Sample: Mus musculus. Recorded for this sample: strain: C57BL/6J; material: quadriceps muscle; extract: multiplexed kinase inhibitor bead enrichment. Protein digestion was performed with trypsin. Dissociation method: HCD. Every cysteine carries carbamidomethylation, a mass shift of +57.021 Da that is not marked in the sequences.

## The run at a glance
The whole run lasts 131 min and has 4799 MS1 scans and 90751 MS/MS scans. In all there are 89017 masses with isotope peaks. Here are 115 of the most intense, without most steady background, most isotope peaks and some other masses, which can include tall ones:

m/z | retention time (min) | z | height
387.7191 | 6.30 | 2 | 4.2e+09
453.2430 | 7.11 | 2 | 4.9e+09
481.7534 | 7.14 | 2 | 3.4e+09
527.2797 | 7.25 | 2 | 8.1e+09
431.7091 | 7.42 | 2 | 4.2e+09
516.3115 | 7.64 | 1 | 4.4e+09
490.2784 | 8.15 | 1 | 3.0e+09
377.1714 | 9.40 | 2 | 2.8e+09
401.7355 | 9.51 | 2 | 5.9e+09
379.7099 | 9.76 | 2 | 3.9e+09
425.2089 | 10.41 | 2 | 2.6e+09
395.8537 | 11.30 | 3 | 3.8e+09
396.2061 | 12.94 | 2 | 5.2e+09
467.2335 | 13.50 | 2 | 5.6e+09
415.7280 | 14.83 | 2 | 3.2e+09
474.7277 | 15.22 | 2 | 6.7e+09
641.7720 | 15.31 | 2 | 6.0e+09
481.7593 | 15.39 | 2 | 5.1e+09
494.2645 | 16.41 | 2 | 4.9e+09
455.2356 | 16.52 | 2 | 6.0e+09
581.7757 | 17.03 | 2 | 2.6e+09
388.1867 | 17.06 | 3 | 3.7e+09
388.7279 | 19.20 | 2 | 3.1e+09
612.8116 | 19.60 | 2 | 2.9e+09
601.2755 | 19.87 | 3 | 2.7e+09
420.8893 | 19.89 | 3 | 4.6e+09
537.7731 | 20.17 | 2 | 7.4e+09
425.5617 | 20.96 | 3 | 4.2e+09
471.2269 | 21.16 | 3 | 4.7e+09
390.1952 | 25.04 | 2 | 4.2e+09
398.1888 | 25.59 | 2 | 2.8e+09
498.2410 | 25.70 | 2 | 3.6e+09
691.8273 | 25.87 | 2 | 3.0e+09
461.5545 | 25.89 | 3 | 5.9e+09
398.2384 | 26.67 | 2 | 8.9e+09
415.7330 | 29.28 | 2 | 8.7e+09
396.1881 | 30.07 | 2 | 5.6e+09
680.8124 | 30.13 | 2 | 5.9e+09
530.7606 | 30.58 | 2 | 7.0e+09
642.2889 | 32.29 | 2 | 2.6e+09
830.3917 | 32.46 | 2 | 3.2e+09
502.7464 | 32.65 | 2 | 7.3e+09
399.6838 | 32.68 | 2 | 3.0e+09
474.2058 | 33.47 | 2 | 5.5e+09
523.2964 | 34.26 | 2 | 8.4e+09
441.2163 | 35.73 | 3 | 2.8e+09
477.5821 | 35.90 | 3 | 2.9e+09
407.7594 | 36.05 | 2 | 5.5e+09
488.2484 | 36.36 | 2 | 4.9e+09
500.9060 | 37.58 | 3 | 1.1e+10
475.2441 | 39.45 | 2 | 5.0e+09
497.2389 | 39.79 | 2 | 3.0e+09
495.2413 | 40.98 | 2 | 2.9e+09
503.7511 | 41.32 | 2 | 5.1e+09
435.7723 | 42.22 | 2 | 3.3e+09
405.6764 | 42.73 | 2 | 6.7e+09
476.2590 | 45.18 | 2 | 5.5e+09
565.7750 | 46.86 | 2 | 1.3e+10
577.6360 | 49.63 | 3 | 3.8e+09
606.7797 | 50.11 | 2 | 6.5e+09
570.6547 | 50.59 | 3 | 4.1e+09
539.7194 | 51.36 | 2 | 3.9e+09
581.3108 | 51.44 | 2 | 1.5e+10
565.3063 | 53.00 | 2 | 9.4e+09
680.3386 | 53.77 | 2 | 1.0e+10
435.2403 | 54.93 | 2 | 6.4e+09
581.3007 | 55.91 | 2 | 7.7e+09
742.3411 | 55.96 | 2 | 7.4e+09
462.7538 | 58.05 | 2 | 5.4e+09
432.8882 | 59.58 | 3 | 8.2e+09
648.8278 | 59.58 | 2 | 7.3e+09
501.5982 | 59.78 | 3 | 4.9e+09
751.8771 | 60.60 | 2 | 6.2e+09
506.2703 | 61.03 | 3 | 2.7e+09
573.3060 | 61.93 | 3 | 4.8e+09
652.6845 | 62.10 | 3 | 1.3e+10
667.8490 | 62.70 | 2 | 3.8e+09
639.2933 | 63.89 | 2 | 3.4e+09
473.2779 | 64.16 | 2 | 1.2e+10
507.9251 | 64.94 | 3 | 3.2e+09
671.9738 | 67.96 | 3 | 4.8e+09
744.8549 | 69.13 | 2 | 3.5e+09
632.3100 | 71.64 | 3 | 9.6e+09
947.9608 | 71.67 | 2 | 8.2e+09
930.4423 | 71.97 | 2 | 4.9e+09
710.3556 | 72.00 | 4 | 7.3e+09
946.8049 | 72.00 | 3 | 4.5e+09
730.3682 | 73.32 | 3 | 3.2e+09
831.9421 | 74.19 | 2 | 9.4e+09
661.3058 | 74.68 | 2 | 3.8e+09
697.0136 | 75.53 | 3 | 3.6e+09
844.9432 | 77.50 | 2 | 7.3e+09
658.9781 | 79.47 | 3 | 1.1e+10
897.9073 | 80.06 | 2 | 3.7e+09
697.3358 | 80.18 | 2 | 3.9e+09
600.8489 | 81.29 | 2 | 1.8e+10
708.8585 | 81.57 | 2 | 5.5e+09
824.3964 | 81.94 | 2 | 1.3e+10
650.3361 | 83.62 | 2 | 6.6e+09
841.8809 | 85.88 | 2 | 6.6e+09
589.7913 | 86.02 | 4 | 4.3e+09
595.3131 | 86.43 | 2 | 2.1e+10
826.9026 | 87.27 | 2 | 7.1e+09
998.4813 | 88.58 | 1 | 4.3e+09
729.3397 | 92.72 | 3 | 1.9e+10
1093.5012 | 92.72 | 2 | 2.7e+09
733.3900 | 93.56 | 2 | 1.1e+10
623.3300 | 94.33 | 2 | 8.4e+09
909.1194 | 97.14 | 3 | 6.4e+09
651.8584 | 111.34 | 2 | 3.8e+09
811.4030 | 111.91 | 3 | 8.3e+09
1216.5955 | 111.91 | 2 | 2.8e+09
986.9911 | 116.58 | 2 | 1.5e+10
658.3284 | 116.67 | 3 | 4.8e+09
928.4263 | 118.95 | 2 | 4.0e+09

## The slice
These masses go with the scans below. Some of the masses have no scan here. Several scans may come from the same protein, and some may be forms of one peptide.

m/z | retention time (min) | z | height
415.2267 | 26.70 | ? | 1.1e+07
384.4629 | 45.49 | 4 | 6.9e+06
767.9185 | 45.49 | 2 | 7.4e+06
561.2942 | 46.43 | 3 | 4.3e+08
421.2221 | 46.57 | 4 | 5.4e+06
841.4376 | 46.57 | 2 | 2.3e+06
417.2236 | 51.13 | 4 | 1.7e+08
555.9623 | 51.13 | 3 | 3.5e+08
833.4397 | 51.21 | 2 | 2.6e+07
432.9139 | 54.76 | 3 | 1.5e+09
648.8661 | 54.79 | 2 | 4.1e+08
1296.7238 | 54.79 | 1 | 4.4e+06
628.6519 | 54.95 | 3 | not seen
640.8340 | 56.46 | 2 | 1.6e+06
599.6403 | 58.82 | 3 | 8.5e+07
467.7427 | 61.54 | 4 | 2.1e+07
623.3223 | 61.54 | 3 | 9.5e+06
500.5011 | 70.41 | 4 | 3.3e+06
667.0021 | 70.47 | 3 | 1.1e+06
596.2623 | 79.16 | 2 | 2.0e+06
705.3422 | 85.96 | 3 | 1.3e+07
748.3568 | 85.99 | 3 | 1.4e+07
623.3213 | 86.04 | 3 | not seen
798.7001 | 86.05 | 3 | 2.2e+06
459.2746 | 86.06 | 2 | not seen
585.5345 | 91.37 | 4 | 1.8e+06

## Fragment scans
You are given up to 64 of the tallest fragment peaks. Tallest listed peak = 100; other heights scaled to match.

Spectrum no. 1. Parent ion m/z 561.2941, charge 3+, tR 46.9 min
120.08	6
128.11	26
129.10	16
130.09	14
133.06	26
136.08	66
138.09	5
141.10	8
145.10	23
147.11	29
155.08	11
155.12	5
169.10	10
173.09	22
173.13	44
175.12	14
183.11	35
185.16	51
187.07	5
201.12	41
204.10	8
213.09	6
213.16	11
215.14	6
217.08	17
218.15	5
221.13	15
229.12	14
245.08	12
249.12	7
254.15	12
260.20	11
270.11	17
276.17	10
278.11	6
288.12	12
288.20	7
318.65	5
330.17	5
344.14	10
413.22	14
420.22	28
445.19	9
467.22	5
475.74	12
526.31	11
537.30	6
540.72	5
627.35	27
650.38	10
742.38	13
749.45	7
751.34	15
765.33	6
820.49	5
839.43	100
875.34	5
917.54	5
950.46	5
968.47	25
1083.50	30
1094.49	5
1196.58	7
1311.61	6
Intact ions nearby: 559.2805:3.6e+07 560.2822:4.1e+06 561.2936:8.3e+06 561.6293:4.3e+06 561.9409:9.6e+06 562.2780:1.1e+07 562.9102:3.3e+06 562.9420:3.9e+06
Peptide call: M(ox)THLHEPAVLYNLK (85%); alternatively MTH(ox)LHEPAVLYNLK (5%); alternatively MTHLH(ox)EPAVLYNLK (5%)
Positional isomers that this scan does not fully resolve.
Source protein: Myosin-4 (Myh4, Q5SX39) (or a close relative)
Peak labels for the leading candidate: y1-H2O+ 129.10, y1-NH3+ 130.09, Y immonium 136.08, y1+ 147.11, y2+ 260.20, b5++ 318.65, b8++ 467.22, y4+ 537.30, y5+ 650.38, y6+ 749.45, b6+ 765.33, y7+ 820.49, y8+ 917.54

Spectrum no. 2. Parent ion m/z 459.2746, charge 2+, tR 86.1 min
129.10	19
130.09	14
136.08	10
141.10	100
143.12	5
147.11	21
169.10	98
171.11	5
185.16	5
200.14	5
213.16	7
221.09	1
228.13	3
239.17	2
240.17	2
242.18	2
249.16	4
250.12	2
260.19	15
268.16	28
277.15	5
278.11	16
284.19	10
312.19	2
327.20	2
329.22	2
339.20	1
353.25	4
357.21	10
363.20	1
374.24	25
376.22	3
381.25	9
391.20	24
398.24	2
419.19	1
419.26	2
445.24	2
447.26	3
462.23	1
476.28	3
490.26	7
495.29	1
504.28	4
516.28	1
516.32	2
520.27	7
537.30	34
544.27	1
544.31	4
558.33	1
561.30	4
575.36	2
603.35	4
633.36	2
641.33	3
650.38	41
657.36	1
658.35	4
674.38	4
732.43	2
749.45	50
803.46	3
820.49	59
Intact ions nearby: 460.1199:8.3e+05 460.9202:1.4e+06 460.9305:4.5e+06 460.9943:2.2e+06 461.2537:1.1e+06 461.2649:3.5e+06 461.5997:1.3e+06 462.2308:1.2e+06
Relative to scan 1, the neutral mass is about 764.33 Da lighter. Recurring here: scan 1's y1+, y2+, y4+, y5+, y6+ and y7+.
Peptide call: PAVLYNLK (99%)
Source protein: Myosin-4 (Myh4, Q5SX39) (or a close relative)
Peak labels: y1-H2O+ 129.10, y1-NH3+ 130.09, Y immonium 136.08, a2+ 141.10, internal AV-CO 143.12, y1+ 147.11, b2+ 169.10, internal AV 171.11, internal VL-CO 185.16, internal NL-CO 200.14, internal VL 213.16, internal NL 228.13, a3+ 240.17, y2-H2O+ 242.18, internal LY-CO 249.16, internal YN-CO 250.12, y2+ 260.19, b3+ 268.16, internal LY 277.15, internal YN 278.11, internal AVL 284.19, a4+ 353.25, y3-NH3+ 357.21, y3+ 374.24, internal VLY 376.22, b4+ 381.25, internal LYN 391.20, internal AVLY 447.26, internal VLYN 490.26, internal LYNL 504.28, a5+ 516.32, y4-NH3+ 520.27, y4+ 537.30, b5+ 544.31, y5-NH3+ 633.36, b6-NH3+ 641.33, y5+ 650.38, b6+ 658.35, y6-NH3+ 732.43, y6+ 749.45, y7-NH3+ 803.46, y7+ 820.49

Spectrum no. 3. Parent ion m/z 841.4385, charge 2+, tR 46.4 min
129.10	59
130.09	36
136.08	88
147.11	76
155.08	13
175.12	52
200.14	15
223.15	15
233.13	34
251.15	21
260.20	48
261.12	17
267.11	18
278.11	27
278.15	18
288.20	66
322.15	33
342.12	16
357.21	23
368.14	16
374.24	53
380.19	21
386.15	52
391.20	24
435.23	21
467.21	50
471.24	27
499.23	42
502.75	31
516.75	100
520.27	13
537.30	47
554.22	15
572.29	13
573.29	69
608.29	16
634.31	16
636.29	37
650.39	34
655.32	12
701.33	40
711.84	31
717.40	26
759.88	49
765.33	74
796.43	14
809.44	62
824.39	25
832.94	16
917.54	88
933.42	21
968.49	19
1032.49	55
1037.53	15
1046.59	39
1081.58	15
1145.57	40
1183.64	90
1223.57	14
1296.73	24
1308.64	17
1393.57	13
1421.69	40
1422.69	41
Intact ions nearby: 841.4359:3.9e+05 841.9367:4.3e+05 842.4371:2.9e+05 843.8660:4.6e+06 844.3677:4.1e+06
Same neutral mass as scan 1, at another charge and at about the same time. Shared peaks include that scan's b6+, b8++, y1+, y2+, y4+, y5+ and y8+.
Peptide call: M(ox)THLHEPAVLYNLK (98%)
Source protein: Myosin-4 (Myh4, Q5SX39) (or a close relative)
Peak labels: y1-H2O+ 129.10, y1-NH3+ 130.09, Y immonium 136.08, y1+ 147.11, internal HL-CO 223.15, internal HL 251.15, y2+ 260.20, internal HE 267.11, internal YN 278.11, b3-CH4SO+ 322.15, y3-NH3+ 357.21, b3-H2O+ 368.14, y3+ 374.24, internal LHE 380.19, b3+ 386.15, internal LYN 391.20, b4-CH4SO+ 435.23, b8++ 467.21, a4+ 471.24, b4+ 499.23, b9++ 516.75, y4-NH3+ 520.27, y4+ 537.30, b5-CH4SO+ 572.29, b10++ 573.29, a5+ 608.29, b5+ 636.29, y5+ 650.39, b6-CH4SO+ 701.33, b12++ 711.84, y12++ 717.40, b13-NH3++ 759.88, b6+ 765.33, precursor-CH4SO++ 809.44, y8+ 917.54, b8+ 933.42, b9-CH4SO+ 968.49, b9+ 1032.49, y9+ 1046.59, b10-CH4SO+ 1081.58, b10+ 1145.57, y10+ 1183.64, y11+ 1296.73, b11+ 1308.64

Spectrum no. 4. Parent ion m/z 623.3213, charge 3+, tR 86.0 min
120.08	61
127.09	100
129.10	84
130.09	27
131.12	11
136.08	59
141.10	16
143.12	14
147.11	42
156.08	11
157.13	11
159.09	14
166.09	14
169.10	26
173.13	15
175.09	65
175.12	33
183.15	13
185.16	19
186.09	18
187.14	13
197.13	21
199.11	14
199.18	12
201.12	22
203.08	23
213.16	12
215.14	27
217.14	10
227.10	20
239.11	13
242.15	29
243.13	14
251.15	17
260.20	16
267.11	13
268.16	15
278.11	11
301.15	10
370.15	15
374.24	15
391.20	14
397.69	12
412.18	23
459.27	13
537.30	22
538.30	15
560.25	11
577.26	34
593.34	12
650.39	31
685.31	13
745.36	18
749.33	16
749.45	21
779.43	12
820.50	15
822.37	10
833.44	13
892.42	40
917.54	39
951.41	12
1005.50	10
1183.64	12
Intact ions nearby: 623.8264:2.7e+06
Relative to scan 2, this peptide measures about 950.41 Da heavier. Shared peaks include that scan's y1+, y2+, y3+, y4+, y5+, y6+ and y7+.
Peptide call: AMMTHLHEPAVLYNLK (99%)
Source protein: Myosin-4 (Myh4, Q5SX39) (or a close relative)
Peak labels: y1-H2O+ 129.10, y1-NH3+ 130.09, Y immonium 136.08, y1+ 147.11, a2+ 175.09, b2+ 203.08, y2+ 260.20, internal PAV 268.16, internal MTH 370.15, y3+ 374.24, internal LYN 391.20, y8++ 459.27, y4+ 537.30, b10++ 560.25, y5+ 650.39, b6+ 685.31, y6+ 749.45, y7+ 820.50, b7+ 822.37, y14++ 833.44, y8+ 917.54, b8+ 951.41, y10+ 1183.64

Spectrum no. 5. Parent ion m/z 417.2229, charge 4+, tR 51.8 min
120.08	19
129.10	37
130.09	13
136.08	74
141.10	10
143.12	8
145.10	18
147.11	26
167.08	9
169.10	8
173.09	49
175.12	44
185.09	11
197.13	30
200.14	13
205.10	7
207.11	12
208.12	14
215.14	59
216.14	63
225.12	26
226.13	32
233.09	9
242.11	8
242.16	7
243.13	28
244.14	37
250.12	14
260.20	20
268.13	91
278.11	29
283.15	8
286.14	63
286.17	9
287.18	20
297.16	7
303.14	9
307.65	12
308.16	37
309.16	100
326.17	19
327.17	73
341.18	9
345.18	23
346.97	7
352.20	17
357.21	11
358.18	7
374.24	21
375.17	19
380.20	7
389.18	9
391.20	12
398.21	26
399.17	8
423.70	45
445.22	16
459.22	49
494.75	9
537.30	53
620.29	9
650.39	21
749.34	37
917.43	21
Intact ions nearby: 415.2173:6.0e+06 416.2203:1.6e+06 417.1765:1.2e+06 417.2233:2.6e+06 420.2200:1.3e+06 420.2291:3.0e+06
Compared with scan 1, this peptide measures about 16.00 Da lighter. The peaks in common include that scan's y1+, y2+, y4+ and y5+. Shifted by that mass, divided by the ion's charge: that scan's b6+ to 749.34, b8++ to 459.22.
Peptide call: MTHLHEPAVLYNLK (99%)
Source protein: Myosin-4 (Myh4, Q5SX39) (or a close relative)
Peak labels: y1-H2O+ 129.10, y1-NH3+ 130.09, Y immonium 136.08, y1+ 147.11, a2+ 205.10, b2+ 233.09, y2+ 260.20, y3-NH3+ 357.21, y3+ 374.24, b6++ 375.17, internal LYN 391.20, b7++ 423.70, b8++ 459.22, y4+ 537.30, b5+ 620.29, y5+ 650.39, b6+ 749.34, b8+ 917.43

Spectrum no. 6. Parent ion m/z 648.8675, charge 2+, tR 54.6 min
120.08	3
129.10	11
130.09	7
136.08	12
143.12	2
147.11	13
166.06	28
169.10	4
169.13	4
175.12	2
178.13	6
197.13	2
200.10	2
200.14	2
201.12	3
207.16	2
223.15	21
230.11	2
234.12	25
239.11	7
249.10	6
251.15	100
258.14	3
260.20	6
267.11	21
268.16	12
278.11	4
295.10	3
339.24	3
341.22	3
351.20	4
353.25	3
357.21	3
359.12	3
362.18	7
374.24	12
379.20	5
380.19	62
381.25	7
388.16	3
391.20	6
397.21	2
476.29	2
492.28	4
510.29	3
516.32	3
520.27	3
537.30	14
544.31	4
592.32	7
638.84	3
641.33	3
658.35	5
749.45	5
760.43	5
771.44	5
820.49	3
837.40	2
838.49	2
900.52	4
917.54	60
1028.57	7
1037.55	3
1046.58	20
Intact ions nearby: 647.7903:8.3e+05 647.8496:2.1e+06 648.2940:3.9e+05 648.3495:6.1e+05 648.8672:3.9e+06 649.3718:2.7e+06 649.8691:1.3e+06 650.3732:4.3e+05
Against scan 5, the neutral mass is about 369.14 Da lighter. Recurring here: scan 5's y1+, y2+, y3+ and y4+. Moved by the same mass: that scan's b5+ to 251.15 (b2+ here), b6+ to 380.19 (b3+ here).
Peptide call: LHEPAVLYNLK (99%)
Source protein: Myosin-4 (Myh4, Q5SX39) (or a close relative)
Peak labels: y1-H2O+ 129.10, y1-NH3+ 130.09, Y immonium 136.08, y1+ 147.11, internal PA 169.10, a2+ 223.15, internal HE-CO 239.11, internal HE-H2O 249.10, b2+ 251.15, y2+ 260.20, internal HE 267.11, internal PAV 268.16, internal YN 278.11, y3-NH3+ 357.21, b3-H2O+ 362.18, y3+ 374.24, b3+ 380.19, internal PAVL 381.25, internal LYN 391.20, internal EPAV 397.21, y4-NH3+ 520.27, y4+ 537.30, internal PAVLY 544.31, y10++ 592.32, internal PAVLYN 658.35, y6+ 749.45, b7+ 760.43, y7+ 820.49, y8-NH3+ 900.52, y8+ 917.54, y9-H2O+ 1028.57, y9+ 1046.58

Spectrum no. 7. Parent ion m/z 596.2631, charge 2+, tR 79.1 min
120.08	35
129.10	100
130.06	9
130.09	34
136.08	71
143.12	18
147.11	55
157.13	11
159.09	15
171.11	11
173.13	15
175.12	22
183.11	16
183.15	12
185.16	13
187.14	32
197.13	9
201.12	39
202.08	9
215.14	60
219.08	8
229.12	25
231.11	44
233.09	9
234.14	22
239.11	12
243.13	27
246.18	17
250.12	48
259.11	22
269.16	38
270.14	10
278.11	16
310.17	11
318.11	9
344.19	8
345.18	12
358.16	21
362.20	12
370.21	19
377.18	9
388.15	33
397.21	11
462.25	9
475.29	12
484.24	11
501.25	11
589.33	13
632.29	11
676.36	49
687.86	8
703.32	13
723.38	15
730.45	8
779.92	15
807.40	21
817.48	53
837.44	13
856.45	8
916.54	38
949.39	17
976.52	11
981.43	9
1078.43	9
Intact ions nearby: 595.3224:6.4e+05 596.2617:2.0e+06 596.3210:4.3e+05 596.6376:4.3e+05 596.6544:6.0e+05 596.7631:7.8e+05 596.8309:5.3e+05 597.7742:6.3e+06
Peptide call: IEDMAMMTHL (50%); alternatively LEDMAMMTHL (50%)
I/L variants: identical fragment masses.
Source protein: Myosin-4 (Myh4, Q5SX39) (or a close relative)
Peak labels for the leading candidate: a2+ 215.14, b2+ 243.13, y2+ 269.16, b3+ 358.16, y3+ 370.21, y4+ 501.25, y5+ 632.29, y6+ 703.32, y8+ 949.39, y9+ 1078.43

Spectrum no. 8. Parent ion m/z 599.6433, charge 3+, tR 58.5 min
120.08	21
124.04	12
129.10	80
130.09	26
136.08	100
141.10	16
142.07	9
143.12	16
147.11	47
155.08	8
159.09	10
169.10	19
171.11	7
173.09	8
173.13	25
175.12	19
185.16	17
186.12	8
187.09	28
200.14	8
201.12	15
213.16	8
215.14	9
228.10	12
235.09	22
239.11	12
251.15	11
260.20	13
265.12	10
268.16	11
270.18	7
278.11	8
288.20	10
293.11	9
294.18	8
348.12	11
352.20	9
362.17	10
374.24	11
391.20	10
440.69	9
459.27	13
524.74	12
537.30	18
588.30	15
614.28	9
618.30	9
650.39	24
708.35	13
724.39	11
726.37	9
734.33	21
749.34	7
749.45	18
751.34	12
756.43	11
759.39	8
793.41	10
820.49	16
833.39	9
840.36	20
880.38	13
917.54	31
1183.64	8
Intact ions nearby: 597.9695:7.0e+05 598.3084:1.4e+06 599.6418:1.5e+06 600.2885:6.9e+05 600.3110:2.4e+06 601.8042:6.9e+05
Against scan 4, the neutral mass is about 71.03 Da lighter. The peaks in common include that scan's y3+, y4+, y5+, y6+, y7+, y8+, y8++ and y10+. Shifted by that mass, divided by the ion's charge: scan 4's b6+ to 614.28 (b5+ here), b7+ to 751.34 (b6+ here), b8+ to 880.38 (b7+ here), b10++ to 524.74 (b9++ here).
Peptide call: MMTHLHEPAVLYNLK (99%)
Source protein: Myosin-4 (Myh4, Q5SX39) (or a close relative)
Peak labels: y1-H2O+ 129.10, y1-NH3+ 130.09, Y immonium 136.08, internal PA-CO 141.10, internal AV-CO 143.12, y1+ 147.11, internal PA 169.10, internal AV 171.11, internal VL-CO 185.16, internal VL 213.16, a2+ 235.09, internal TH 239.11, internal HL 251.15, y2+ 260.20, internal PAV 268.16, internal YN 278.11, internal THL 352.20, y3+ 374.24, internal LYN 391.20, b7++ 440.69, y8++ 459.27, b9++ 524.74, y4+ 537.30, b5+ 614.28, y5+ 650.39, y6+ 749.45, b6+ 751.34, y7+ 820.49, b7+ 880.38, y8+ 917.54, y10+ 1183.64

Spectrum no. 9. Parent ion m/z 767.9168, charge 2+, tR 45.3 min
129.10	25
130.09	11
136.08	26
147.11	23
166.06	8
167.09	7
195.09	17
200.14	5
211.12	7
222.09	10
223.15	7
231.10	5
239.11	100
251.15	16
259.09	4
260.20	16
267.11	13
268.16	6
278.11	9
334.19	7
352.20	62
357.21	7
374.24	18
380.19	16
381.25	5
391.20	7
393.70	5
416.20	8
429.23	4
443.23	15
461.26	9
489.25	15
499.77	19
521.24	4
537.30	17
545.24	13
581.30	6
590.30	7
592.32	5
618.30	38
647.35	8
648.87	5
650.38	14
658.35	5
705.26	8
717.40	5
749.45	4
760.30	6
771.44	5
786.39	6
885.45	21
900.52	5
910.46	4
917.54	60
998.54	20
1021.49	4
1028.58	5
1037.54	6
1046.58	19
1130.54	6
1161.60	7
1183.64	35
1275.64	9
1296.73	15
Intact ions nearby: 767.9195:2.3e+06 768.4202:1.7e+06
Relative to scan 5, this peptide measures about 131.04 Da lighter. The peaks in common include that scan's y1+, y2+, y3+, y4+ and y5+. Shifted by that mass, divided by the ion's charge: scan 5's b5+ to 489.25 (b4+ here), b6+ to 618.30 (b5+ here), b8+ to 786.39 (b7+ here), b8++ to 393.70 (b7++ here).
Peptide call: THLHEPAVLYNLK (99%)
Source protein: Myosin-4 (Myh4, Q5SX39) (or a close relative)
Peak labels: y1-H2O+ 129.10, y1-NH3+ 130.09, Y immonium 136.08, y1+ 147.11, a2+ 211.12, internal HL-CO 223.15, b2+ 239.11, internal HL 251.15, y2+ 260.20, internal HE 267.11, internal PAV 268.16, internal YN 278.11, b3-H2O+ 334.19, b3+ 352.20, y3-NH3+ 357.21, y3+ 374.24, internal LHE 380.19, internal PAVL 381.25, internal LYN 391.20, b7++ 393.70, b8++ 443.23, a4+ 461.26, b4+ 489.25, b9++ 499.77, y4+ 537.30, b10++ 581.30, a5+ 590.30, y10++ 592.32, b5+ 618.30, y11++ 648.87, y5+ 650.38, internal PAVLYN 658.35, y12++ 717.40, y6+ 749.45, b7+ 786.39, b8+ 885.45, y8-NH3+ 900.52, y8+ 917.54, b9+ 998.54, y9-H2O+ 1028.58, y9+ 1046.58, b10+ 1161.60, y10+ 1183.64, b11+ 1275.64, y11+ 1296.73

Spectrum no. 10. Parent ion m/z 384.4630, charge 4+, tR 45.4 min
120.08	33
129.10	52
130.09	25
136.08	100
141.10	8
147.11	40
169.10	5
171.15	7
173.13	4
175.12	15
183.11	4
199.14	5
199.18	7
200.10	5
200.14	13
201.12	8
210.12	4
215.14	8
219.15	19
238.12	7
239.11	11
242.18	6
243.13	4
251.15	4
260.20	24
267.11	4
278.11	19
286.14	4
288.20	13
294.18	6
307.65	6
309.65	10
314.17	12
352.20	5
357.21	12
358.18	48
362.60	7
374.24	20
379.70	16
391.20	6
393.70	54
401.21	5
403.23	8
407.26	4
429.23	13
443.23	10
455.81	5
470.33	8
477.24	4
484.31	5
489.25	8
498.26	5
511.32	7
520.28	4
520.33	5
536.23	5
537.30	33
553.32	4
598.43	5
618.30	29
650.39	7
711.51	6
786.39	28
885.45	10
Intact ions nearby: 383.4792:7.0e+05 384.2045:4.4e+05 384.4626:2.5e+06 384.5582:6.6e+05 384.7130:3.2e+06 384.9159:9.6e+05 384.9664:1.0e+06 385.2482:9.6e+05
Same neutral mass as scan 9, in a different charge state and at about the same time. Recurring here: scan 9's b7++, b8+, b8++, y1+, y2+, y3+, y4+ and y5+.
Peptide call: THLHEPAVLYNLK (99%)
Source protein: Myosin-4 (Myh4, Q5SX39) (or a close relative)
Peak labels: y1-H2O+ 129.10, y1-NH3+ 130.09, Y immonium 136.08, internal PA-CO 141.10, y1+ 147.11, internal PA 169.10, b2+ 239.11, y2-H2O+ 242.18, internal HL 251.15, y2+ 260.20, internal HE 267.11, internal YN 278.11, b5++ 309.65, b3+ 352.20, y3-NH3+ 357.21, b6++ 358.18, y3+ 374.24, internal LYN 391.20, b7++ 393.70, b8++ 443.23, internal LHEP 477.24, b4+ 489.25, y4-NH3+ 520.28, y4+ 537.30, b5+ 618.30, y5+ 650.39, b7+ 786.39, b8+ 885.45

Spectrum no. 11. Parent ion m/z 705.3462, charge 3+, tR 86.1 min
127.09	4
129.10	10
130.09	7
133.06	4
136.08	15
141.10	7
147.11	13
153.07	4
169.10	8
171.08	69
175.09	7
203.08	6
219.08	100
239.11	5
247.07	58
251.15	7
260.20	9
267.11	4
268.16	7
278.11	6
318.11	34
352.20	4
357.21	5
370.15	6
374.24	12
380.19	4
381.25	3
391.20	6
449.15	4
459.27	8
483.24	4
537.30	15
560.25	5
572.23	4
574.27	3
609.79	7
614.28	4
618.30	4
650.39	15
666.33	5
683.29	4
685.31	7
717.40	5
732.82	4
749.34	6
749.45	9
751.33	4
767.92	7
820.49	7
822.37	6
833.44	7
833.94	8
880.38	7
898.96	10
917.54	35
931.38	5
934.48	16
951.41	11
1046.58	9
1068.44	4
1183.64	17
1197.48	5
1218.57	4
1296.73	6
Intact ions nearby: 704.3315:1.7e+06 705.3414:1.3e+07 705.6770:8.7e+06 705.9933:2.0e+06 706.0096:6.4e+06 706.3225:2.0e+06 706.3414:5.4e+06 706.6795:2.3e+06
Relative to scan 4, this peptide measures about 246.07 Da heavier. Recurring here: scan 4's y4+, y5+, y6+, y7+, y8+, y8++, y10+ and y14++. Moved by the same mass, divided by the ion's charge: that scan's b2+ to 449.15 (b4+ here), b6+ to 931.38 (b8+ here), b7+ to 1068.44 (b9+ here), b8+ to 1197.48 (b10+ here), b10++ to 683.29 (b12++ here).
Peptide call: DMAMMTHLHEPAVLYNLK (99%)
Source protein: Myosin-4 (Myh4, Q5SX39) (or a close relative)
Peak labels: y1-H2O+ 129.10, y1-NH3+ 130.09, Y immonium 136.08, internal PA-CO 141.10, y1+ 147.11, internal PA 169.10, internal MA-CO 175.09, internal MA 203.08, a2+ 219.08, internal TH 239.11, b2+ 247.07, internal HL 251.15, y2+ 260.20, internal HE 267.11, internal PAV 268.16, internal YN 278.11, b3+ 318.11, internal THL 352.20, y3-NH3+ 357.21, internal MTH 370.15, y3+ 374.24, internal LHE 380.19, internal PAVL 381.25, internal LYN 391.20, b4+ 449.15, y8++ 459.27, internal MTHL 483.24, y4+ 537.30, y5+ 650.39, b12++ 683.29, y12++ 717.40, b13++ 732.82, y6+ 749.45, y13++ 767.92, y7+ 820.49, y14++ 833.44, y14++ isotope 833.94, y15++ 898.96, y8+ 917.54, b8+ 931.38, y16++ 934.48, y9+ 1046.58, b9+ 1068.44, y10+ 1183.64, b10+ 1197.48, y11+ 1296.73

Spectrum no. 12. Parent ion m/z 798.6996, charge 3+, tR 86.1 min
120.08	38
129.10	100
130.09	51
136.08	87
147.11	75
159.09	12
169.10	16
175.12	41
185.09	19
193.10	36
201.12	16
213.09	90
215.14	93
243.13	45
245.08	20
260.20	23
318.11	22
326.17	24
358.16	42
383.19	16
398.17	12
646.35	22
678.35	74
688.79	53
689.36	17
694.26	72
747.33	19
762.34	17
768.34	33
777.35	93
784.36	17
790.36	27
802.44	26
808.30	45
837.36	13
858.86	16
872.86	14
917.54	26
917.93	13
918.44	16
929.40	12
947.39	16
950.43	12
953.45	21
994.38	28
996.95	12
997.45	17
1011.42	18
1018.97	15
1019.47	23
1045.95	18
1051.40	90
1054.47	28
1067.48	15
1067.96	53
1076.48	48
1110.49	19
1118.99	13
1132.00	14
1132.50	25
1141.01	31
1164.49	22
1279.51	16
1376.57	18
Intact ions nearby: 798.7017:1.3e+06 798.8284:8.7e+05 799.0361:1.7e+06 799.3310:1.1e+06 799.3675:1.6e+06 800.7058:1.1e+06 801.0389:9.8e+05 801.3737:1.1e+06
Compared with scan 11, the neutral mass is about 280.06 Da heavier. Recurring here: scan 11's y1+, y2+ and y8+. Moved by the same mass, divided by the ion's charge: that scan's b13++ to 872.86 (b15++ here).
Peptide call: IEDMAMMTHLHEPAVLYNLK plus a calcium ion in place of two protons (+37.947 Da), site not determined (90%)
Source protein: Myosin-4 (Myh4, Q5SX39) (or a close relative)
Peak labels: y1-H2O+ 129.10, y1-NH3+ 130.09, Y immonium 136.08, y1+ 147.11, a2+ 215.14, b2+ 243.13, y2+ 260.20, internal DMA 318.11, b3+ 358.16, b15++ 872.86, y8+ 917.54, y15++ 917.93, y15++ isotope 918.44, b16++ 929.40, y16++ 953.45, y17++ 1018.97, y17++ isotope 1019.47, y18-H2O++ 1067.48, b18++ 1067.96, y18++ 1076.48, y19-H2O++ 1132.00, y19-NH3++ 1132.50, y19++ 1141.01

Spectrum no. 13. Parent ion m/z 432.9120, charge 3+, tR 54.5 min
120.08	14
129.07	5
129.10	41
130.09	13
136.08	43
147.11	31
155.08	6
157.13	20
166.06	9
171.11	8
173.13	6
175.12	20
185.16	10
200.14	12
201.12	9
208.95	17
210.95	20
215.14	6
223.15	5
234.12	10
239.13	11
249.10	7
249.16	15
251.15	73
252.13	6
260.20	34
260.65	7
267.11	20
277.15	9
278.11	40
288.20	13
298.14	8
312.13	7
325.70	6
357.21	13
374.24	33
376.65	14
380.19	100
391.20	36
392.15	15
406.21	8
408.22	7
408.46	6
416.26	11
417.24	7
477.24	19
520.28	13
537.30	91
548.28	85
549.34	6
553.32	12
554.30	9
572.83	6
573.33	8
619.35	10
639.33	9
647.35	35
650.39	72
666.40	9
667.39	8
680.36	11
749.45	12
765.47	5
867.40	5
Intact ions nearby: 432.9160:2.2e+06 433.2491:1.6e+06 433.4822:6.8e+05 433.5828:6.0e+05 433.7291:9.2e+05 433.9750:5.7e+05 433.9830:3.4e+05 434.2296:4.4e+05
The same neutral mass as scan 6, in a different charge state and at about the same time. The peaks in common include scan 6's b2+, b3+, y1+, y2+, y3+, y4+ and y6+.
Peptide call: LHEPAVLYNLK (99%)
Source protein: Myosin-4 (Myh4, Q5SX39) (or a close relative)
Peak labels: y1-H2O+ 129.10, y1-NH3+ 130.09, Y immonium 136.08, y1+ 147.11, internal AV 171.11, a2+ 223.15, b4++ 239.13, internal HE-H2O 249.10, internal LY-CO 249.16, b2+ 251.15, y2+ 260.20, internal HE 267.11, internal LY 277.15, internal YN 278.11, internal EPA 298.14, y5++ 325.70, y3-NH3+ 357.21, y3+ 374.24, b3+ 380.19, internal LYN 391.20, b4+ 477.24, a5+ 520.28, y4+ 537.30, b5+ 548.28, a6+ 619.35, b6+ 647.35, y5+ 650.39, y6+ 749.45

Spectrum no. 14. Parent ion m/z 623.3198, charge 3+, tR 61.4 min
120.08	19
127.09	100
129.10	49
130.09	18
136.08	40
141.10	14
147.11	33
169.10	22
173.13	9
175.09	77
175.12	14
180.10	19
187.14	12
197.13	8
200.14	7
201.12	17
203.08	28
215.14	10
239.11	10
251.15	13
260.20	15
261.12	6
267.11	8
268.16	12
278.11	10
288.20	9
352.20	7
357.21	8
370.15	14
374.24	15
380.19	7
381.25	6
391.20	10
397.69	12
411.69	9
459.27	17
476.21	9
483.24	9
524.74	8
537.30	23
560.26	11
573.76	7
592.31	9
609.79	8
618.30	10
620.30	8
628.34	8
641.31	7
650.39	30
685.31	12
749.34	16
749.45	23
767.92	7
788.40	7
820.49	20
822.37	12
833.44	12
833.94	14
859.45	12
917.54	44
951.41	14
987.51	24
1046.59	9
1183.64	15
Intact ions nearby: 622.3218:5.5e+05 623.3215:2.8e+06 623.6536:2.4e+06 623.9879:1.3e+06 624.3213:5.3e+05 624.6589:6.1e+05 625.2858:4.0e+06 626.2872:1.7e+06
The same precursor as scan 4, but 25 min earlier. Shared peaks include that scan's y4+, y5+, y6+, y7+, y8+, y8++, y10+ and y14++.
Peptide call: AMMTHLHEPAVLYNLK (99%)
Source protein: Myosin-4 (Myh4, Q5SX39) (or a close relative)
Peak labels: y1-H2O+ 129.10, y1-NH3+ 130.09, Y immonium 136.08, internal PA-CO 141.10, y1+ 147.11, internal PA 169.10, a2+ 175.09, b2+ 203.08, internal TH 239.11, internal HL 251.15, y2+ 260.20, internal HE 267.11, internal PAV 268.16, internal YN 278.11, internal THL 352.20, y3-NH3+ 357.21, internal MTH 370.15, y3+ 374.24, internal LHE 380.19, internal PAVL 381.25, internal LYN 391.20, b7++ 411.69, y8++ 459.27, b8++ 476.21, internal MTHL 483.24, b9++ 524.74, y4+ 537.30, b10++ 560.26, b11++ 609.79, y5+ 650.39, b6+ 685.31, y6+ 749.45, y13++ 767.92, y7+ 820.49, b7+ 822.37, y14++ 833.44, y14++ isotope 833.94, y8+ 917.54, b8+ 951.41, y9+ 1046.59, y10+ 1183.64

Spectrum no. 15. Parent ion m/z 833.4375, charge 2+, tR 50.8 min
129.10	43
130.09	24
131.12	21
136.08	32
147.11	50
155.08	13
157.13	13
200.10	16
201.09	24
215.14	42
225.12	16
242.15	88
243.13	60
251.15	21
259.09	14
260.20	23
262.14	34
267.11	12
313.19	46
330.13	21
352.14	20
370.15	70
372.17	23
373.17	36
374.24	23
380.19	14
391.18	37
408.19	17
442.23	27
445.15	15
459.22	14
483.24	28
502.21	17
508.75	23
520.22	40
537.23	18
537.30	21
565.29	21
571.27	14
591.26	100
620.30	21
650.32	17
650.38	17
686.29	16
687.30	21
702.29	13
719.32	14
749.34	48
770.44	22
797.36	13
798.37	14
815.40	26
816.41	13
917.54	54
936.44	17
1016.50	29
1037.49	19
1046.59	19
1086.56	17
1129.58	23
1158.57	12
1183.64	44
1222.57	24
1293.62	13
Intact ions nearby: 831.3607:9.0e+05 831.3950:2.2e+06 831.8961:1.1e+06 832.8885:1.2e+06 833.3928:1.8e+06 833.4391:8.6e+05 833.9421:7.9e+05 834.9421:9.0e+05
Same neutral mass as scan 5, in a different charge state. Recurring here: scan 5's b5+, b6+, b8++, y1+, y2+, y3+, y4+ and y5+.
Peptide call: MTHLHEPAVLYNLK (99%)
Source protein: Myosin-4 (Myh4, Q5SX39) (or a close relative)
Peak labels: y1-H2O+ 129.10, y1-NH3+ 130.09, Y immonium 136.08, y1+ 147.11, y2+ 260.20, b3-H2O+ 352.14, b3+ 370.15, y3+ 374.24, internal LHE 380.19, b8++ 459.22, b4+ 483.24, b9++ 508.75, y4+ 537.30, b10++ 565.29, b5+ 620.30, y5+ 650.38, b6+ 749.34, y8+ 917.54, b9+ 1016.50, y9+ 1046.59, b10+ 1129.58, y10+ 1183.64

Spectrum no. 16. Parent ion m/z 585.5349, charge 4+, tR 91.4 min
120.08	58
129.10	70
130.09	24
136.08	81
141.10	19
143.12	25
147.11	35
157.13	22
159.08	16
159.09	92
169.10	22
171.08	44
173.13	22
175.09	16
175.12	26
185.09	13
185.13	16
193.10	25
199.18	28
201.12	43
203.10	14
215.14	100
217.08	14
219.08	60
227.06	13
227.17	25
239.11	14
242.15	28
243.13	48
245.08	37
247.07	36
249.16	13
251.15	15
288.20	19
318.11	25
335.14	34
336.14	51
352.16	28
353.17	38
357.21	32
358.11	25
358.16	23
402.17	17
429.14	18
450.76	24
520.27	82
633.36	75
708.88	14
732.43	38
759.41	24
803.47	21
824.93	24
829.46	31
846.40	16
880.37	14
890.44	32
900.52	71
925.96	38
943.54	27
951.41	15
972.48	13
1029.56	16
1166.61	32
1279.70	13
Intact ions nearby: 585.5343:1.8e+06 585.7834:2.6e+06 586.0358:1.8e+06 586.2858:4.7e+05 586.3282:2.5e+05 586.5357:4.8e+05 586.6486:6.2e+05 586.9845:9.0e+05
Relative to scan 12, the neutral mass is about 54.97 Da lighter. Shared peaks include that scan's b2+, b3+ and y1+. Shifted by that mass, divided by the ion's charge: scan 12's y15++ to 890.44, y16++ to 925.96.
Peptide call: IEDMAMMTHLHEPAVLYN(-nh3)LK (75%); alternatively anything else (25%)
Source protein: Myosin-4 (Myh4, Q5SX39) (or a close relative), if the peptide is right
Peak labels: y1-H2O+ 129.10, y1-NH3+ 130.09, Y immonium 136.08, internal PA-CO 141.10, y1+ 147.11, internal PA 169.10, a2+ 215.14, internal ED-CO 217.08, internal DM-CO 219.08, internal ED-H2O 227.06, internal TH 239.11, b2+ 243.13, internal ED 245.08, internal DM 247.07, internal HL 251.15, internal DMA 318.11, y3+ 357.21, b3+ 358.16, y8++ 450.76, y4+ 520.27, y5+ 633.36, y12++ 708.88, y6+ 732.43, y13++ 759.41, y7+ 803.47, y14++ 824.93, y15++ 890.44, y8+ 900.52, y16++ 925.96, y9+ 1029.56, y10+ 1166.61, y11+ 1279.70

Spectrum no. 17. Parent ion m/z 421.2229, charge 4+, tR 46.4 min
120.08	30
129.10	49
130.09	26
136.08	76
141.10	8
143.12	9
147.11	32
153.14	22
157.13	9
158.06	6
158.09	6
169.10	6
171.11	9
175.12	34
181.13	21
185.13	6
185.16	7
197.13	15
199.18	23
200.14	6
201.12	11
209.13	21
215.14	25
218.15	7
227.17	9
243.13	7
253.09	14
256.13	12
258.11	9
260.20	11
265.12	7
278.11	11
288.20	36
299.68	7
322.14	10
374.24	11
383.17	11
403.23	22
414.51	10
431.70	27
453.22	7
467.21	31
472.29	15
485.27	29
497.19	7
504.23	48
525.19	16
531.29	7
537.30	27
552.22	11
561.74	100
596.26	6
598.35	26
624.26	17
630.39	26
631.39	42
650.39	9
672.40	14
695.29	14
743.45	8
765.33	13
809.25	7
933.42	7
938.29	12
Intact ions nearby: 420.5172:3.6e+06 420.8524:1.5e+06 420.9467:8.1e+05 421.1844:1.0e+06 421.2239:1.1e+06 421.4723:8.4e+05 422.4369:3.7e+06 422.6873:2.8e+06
Same neutral mass as scan 3, in a different charge state and at about the same time. Recurring here: that scan's b6+, b8+, b8++, y1+, y2+, y3+, y4+ and y5+.
Peptide call: M(ox)THLHEPAVLYNLK (80%); alternatively MTH(ox)LHEPAVLYNLK (5%); alternatively MTHLH(ox)EPAVLYNLK (5%)
Positional isomers that this scan does not fully resolve.
Source protein: Myosin-4 (Myh4, Q5SX39) (or a close relative)
Peak labels for the leading candidate: y1-H2O+ 129.10, y1-NH3+ 130.09, Y immonium 136.08, y1+ 147.11, y2+ 260.20, y3+ 374.24, b6++ 383.17, b7++ 431.70, b8++ 467.21, y4+ 537.30, y5+ 650.39, b6+ 765.33, b8+ 933.42

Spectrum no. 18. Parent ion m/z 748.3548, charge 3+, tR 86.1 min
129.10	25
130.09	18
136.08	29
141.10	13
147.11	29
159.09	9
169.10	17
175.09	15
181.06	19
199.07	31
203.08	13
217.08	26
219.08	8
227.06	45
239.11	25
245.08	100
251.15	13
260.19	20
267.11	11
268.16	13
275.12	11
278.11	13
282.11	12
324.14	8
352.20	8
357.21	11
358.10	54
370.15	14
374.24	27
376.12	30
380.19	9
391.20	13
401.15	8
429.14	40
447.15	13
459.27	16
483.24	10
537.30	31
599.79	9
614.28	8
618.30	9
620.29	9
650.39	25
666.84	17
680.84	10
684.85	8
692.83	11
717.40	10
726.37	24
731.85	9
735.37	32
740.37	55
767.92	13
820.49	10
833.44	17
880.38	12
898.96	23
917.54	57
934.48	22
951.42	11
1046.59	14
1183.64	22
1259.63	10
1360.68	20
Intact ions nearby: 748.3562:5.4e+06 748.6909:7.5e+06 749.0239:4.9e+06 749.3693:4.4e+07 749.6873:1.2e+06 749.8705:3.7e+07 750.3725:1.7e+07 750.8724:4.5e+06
Relative to scan 11, this peptide measures about 129.03 Da heavier. The two peak together, so the shorter may have broken off the longer in the ion source. Shared peaks include scan 11's y8++, y9+, y10+, y12++, y13++, y14++, y15++ and y16++.
Peptide call: EDMAMMTHLHEPAVLYNLK (99%)
Source protein: Myosin-4 (Myh4, Q5SX39) (or a close relative)
Peak labels: y1-H2O+ 129.10, y1-NH3+ 130.09, Y immonium 136.08, internal PA-CO 141.10, y1+ 147.11, internal PA 169.10, internal MA-CO 175.09, internal MA 203.08, a2+ 217.08, b2-H2O+ 227.06, internal TH 239.11, b2+ 245.08, internal HL 251.15, y2+ 260.19, internal HE 267.11, internal PAV 268.16, internal YN 278.11, internal THL 352.20, y3-NH3+ 357.21, b3-H2O+ 358.10, internal MTH 370.15, y3+ 374.24, b3+ 376.12, internal LHE 380.19, internal LYN 391.20, b4-H2O+ 429.14, b4+ 447.15, y8++ 459.27, internal MTHL 483.24, y4+ 537.30, y5+ 650.39, y12++ 717.40, y13++ 767.92, y7+ 820.49, y14++ 833.44, y15++ 898.96, y8+ 917.54, y16++ 934.48, y9+ 1046.59, y10+ 1183.64

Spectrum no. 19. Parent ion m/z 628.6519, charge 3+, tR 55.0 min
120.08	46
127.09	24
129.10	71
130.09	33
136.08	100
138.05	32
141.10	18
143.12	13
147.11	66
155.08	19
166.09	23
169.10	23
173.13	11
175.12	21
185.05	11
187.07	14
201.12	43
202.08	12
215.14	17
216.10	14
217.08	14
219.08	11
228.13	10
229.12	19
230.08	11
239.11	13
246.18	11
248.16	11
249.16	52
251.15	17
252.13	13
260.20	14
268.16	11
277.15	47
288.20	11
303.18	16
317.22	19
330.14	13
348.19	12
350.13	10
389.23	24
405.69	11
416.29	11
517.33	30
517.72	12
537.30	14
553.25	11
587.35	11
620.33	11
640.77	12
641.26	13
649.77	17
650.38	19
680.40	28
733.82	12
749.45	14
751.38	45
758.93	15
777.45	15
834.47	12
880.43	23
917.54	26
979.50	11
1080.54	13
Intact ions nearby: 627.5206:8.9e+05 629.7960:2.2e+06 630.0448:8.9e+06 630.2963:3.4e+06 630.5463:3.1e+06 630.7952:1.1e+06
Relative to scan 4, the neutral mass is about 15.99 Da heavier. The peaks in common include scan 4's y1+, y2+, y4+, y5+, y6+ and y8+. Moved by the same mass: that scan's b2+ to 219.08.
Peptide call: AM(ox)MTHLHEPAVLYNLK (80%); alternatively AMM(ox)THLHEPAVLYNLK (10%)
Positional isomers that this scan does not fully resolve.
Source protein: Myosin-4 (Myh4, Q5SX39) (or a close relative)
Peak labels for the leading candidate: y1-H2O+ 129.10, y1-NH3+ 130.09, Y immonium 136.08, y1+ 147.11, b2-CH4SO+ 155.08, b2+ 219.08, y2+ 260.20, internal PAV 268.16, y4+ 537.30, y5+ 650.38, y6+ 749.45, y8+ 917.54

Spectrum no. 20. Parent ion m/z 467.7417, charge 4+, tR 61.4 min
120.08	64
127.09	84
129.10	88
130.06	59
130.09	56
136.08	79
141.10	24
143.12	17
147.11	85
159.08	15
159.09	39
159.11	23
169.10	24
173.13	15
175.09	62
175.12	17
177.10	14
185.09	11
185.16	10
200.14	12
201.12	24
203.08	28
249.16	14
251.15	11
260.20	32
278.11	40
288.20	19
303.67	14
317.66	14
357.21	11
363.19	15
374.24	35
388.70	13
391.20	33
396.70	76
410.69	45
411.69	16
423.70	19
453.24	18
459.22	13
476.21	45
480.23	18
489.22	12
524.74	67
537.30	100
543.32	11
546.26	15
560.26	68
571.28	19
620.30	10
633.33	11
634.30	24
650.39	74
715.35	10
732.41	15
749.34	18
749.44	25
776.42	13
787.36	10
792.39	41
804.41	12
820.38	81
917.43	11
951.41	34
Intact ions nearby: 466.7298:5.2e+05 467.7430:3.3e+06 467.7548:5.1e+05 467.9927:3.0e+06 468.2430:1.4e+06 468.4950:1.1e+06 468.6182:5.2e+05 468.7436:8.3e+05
The same neutral mass as scan 14, in a different charge state and at about the same time. Shared peaks include scan 14's b8++, b9++, b10++, y1+, y2+, y3+, y4+ and y5+.
Peptide call: AMMTHLHEPAVLYNLK (99%)
Source protein: Myosin-4 (Myh4, Q5SX39) (or a close relative)
Peak labels: y1-H2O+ 129.10, y1-NH3+ 130.09, Y immonium 136.08, internal PA-CO 141.10, y1+ 147.11, internal PA 169.10, a2+ 175.09, b2+ 203.08, internal HL 251.15, y2+ 260.20, internal YN 278.11, y3-NH3+ 357.21, y3+ 374.24, internal LYN 391.20, b7++ 411.69, b8++ 476.21, b9++ 524.74, y4+ 537.30, b10++ 560.26, y5+ 650.39, b8+ 951.41

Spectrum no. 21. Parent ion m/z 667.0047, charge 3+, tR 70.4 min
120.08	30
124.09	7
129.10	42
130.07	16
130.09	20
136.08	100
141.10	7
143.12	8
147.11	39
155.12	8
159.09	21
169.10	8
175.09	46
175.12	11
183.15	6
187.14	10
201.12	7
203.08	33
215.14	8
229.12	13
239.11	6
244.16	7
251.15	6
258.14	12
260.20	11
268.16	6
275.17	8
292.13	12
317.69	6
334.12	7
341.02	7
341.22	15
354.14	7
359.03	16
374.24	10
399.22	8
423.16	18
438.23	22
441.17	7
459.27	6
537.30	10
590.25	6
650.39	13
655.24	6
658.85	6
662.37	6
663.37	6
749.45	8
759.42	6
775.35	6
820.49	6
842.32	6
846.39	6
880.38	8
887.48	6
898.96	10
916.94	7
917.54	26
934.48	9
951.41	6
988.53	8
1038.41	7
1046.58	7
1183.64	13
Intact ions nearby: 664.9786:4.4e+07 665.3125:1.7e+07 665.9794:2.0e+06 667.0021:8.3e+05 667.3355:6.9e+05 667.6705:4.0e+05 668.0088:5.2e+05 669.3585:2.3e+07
Compared with scan 11, this peptide measures about 115.02 Da lighter. Shared peaks include scan 11's y6+, y7+, y8+, y8++, y9+, y10+, y15++ and y16++. Moved by the same mass: that scan's b3+ to 203.08 (b2+ here), b4+ to 334.12 (b3+ here).
Peptide call: MAMMTHLHEPAVLYNLK (99%)
Source protein: Myosin-4 (Myh4, Q5SX39) (or a close relative)
Peak labels: y1-H2O+ 129.10, y1-NH3+ 130.09, Y immonium 136.08, internal PA-CO 141.10, y1+ 147.11, internal PA 169.10, a2+ 175.09, b2+ 203.08, internal TH 239.11, internal HL 251.15, y2+ 260.20, internal PAV 268.16, b3+ 334.12, y3+ 374.24, y8++ 459.27, y4+ 537.30, y5+ 650.39, y6+ 749.45, y7+ 820.49, y15++ 898.96, y8+ 917.54, y16++ 934.48, y9+ 1046.58, y10+ 1183.64

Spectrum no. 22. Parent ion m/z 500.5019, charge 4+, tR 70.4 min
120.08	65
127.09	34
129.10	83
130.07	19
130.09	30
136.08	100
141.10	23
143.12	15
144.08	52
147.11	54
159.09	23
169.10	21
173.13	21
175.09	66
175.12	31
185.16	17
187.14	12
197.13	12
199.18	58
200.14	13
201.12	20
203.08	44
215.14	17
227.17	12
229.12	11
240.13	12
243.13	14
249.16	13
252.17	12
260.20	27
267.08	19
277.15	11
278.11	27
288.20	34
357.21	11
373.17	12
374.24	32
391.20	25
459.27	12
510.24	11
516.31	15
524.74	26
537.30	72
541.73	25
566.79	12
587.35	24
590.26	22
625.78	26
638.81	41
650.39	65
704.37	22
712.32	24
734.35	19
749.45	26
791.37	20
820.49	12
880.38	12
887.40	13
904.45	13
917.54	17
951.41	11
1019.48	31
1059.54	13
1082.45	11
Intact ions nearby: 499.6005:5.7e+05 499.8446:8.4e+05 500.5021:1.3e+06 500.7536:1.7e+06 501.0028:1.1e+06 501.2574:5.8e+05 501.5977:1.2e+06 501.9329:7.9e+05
The same neutral mass as scan 21, at another charge and at about the same time. Recurring here: scan 21's y2+, y3+, y4+, y5+, y6+, y7+, y8+ and y8++.
Peptide call: MAMMTHLHEPAVLYNLK (99%)
Source protein: Myosin-4 (Myh4, Q5SX39) (or a close relative)
Peak labels: y1-H2O+ 129.10, y1-NH3+ 130.09, Y immonium 136.08, y1+ 147.11, a2+ 175.09, b2+ 203.08, y2+ 260.20, y3-NH3+ 357.21, y3+ 374.24, internal LYN 391.20, y8++ 459.27, y4+ 537.30, b9++ 541.73, b10++ 590.26, b11++ 625.78, y5+ 650.39, y6+ 749.45, y7+ 820.49, y8+ 917.54, b9+ 1082.45

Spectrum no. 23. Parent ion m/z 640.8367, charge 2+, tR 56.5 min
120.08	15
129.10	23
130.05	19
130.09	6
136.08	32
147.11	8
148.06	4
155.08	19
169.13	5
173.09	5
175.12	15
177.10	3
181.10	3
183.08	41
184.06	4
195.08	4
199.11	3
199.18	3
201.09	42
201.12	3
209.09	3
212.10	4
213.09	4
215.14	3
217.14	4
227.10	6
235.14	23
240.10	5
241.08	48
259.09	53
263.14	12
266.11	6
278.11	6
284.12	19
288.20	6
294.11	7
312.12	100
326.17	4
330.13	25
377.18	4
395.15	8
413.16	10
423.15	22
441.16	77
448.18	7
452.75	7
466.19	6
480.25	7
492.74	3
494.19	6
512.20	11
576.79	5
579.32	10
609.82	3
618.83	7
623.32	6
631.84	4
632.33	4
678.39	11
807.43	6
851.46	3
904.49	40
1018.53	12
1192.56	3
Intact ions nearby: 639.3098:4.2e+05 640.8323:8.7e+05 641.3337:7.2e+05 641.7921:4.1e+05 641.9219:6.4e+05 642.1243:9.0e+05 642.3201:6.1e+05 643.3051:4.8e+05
Peptide call: VYNPEVVAAYR (99%)
Source protein: Myosin-4 (Myh4, Q5SX39) (or a close relative)
Peak labels: Y immonium 136.08, y1+ 175.12, a2+ 235.14, b2+ 263.14, internal PEV 326.17, b3+ 377.18, y8++ 452.75, y4+ 480.25, y5+ 579.32, y6+ 678.39, y7+ 807.43, y8+ 904.49, y9+ 1018.53

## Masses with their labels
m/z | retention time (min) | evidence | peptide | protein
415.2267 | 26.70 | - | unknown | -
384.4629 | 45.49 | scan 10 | THLHEPAVLYNLK | Myh4 (or a close relative)
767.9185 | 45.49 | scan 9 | THLHEPAVLYNLK | Myh4 (or a close relative)
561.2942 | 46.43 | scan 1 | M(ox)THLHEPAVLYNLK (site uncertain) | Myh4 (or a close relative)
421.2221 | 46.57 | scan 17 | M(ox)THLHEPAVLYNLK (site uncertain) | Myh4 (or a close relative)
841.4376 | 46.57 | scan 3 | M(ox)THLHEPAVLYNLK | Myh4 (or a close relative)
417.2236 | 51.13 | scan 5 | MTHLHEPAVLYNLK | Myh4 (or a close relative)
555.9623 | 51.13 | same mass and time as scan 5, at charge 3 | MTHLHEPAVLYNLK | Myh4 (or a close relative)
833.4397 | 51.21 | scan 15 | MTHLHEPAVLYNLK | Myh4 (or a close relative)
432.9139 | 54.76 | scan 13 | LHEPAVLYNLK | Myh4 (or a close relative)
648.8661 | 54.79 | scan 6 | LHEPAVLYNLK | Myh4 (or a close relative)
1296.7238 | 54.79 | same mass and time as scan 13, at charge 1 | LHEPAVLYNLK | Myh4 (or a close relative)
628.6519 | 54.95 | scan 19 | AM(ox)MTHLHEPAVLYNLK (site uncertain) | Myh4 (or a close relative)
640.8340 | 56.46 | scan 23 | VYNPEVVAAYR | Myh4 (or a close relative)
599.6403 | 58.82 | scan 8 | MMTHLHEPAVLYNLK | Myh4 (or a close relative)
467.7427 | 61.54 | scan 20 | AMMTHLHEPAVLYNLK | Myh4 (or a close relative)
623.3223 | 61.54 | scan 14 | AMMTHLHEPAVLYNLK | Myh4 (or a close relative)
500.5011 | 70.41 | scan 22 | MAMMTHLHEPAVLYNLK | Myh4 (or a close relative)
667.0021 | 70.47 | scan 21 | MAMMTHLHEPAVLYNLK | Myh4 (or a close relative)
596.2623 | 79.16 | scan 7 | IEDMAMMTHL (I or L uncertain) | Myh4 (or a close relative)
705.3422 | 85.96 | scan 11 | DMAMMTHLHEPAVLYNLK | Myh4 (or a close relative)
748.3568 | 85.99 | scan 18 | EDMAMMTHLHEPAVLYNLK | Myh4 (or a close relative)
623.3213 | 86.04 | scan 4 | AMMTHLHEPAVLYNLK | Myh4 (or a close relative)
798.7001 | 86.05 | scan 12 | IEDMAMMTHLHEPAVLYNLK, carrying a calcium ion in place of two protons (+37.947 Da) at an undetermined site | Myh4 (or a close relative)
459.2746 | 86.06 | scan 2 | PAVLYNLK | Myh4 (or a close relative)
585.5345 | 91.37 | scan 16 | IEDMAMMTHLHEPAVLYN(-nh3)LK (uncertain) | Myh4 (or a close relative), if the peptide is right

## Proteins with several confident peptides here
- Scans 1, 2, 3, 4, 5, 6, 7, 8, 9, 10, 11, 12, 13, 14, 15, 17, 18, 19, 20, 21, 22 and 23: 12 peptides of Myosin-4 (Myh4, Q5SX39). These scans cover residues 88-107 and 134-144 of its 1939 residues. Each could also come from a close relative. Scan 16 may belong here too.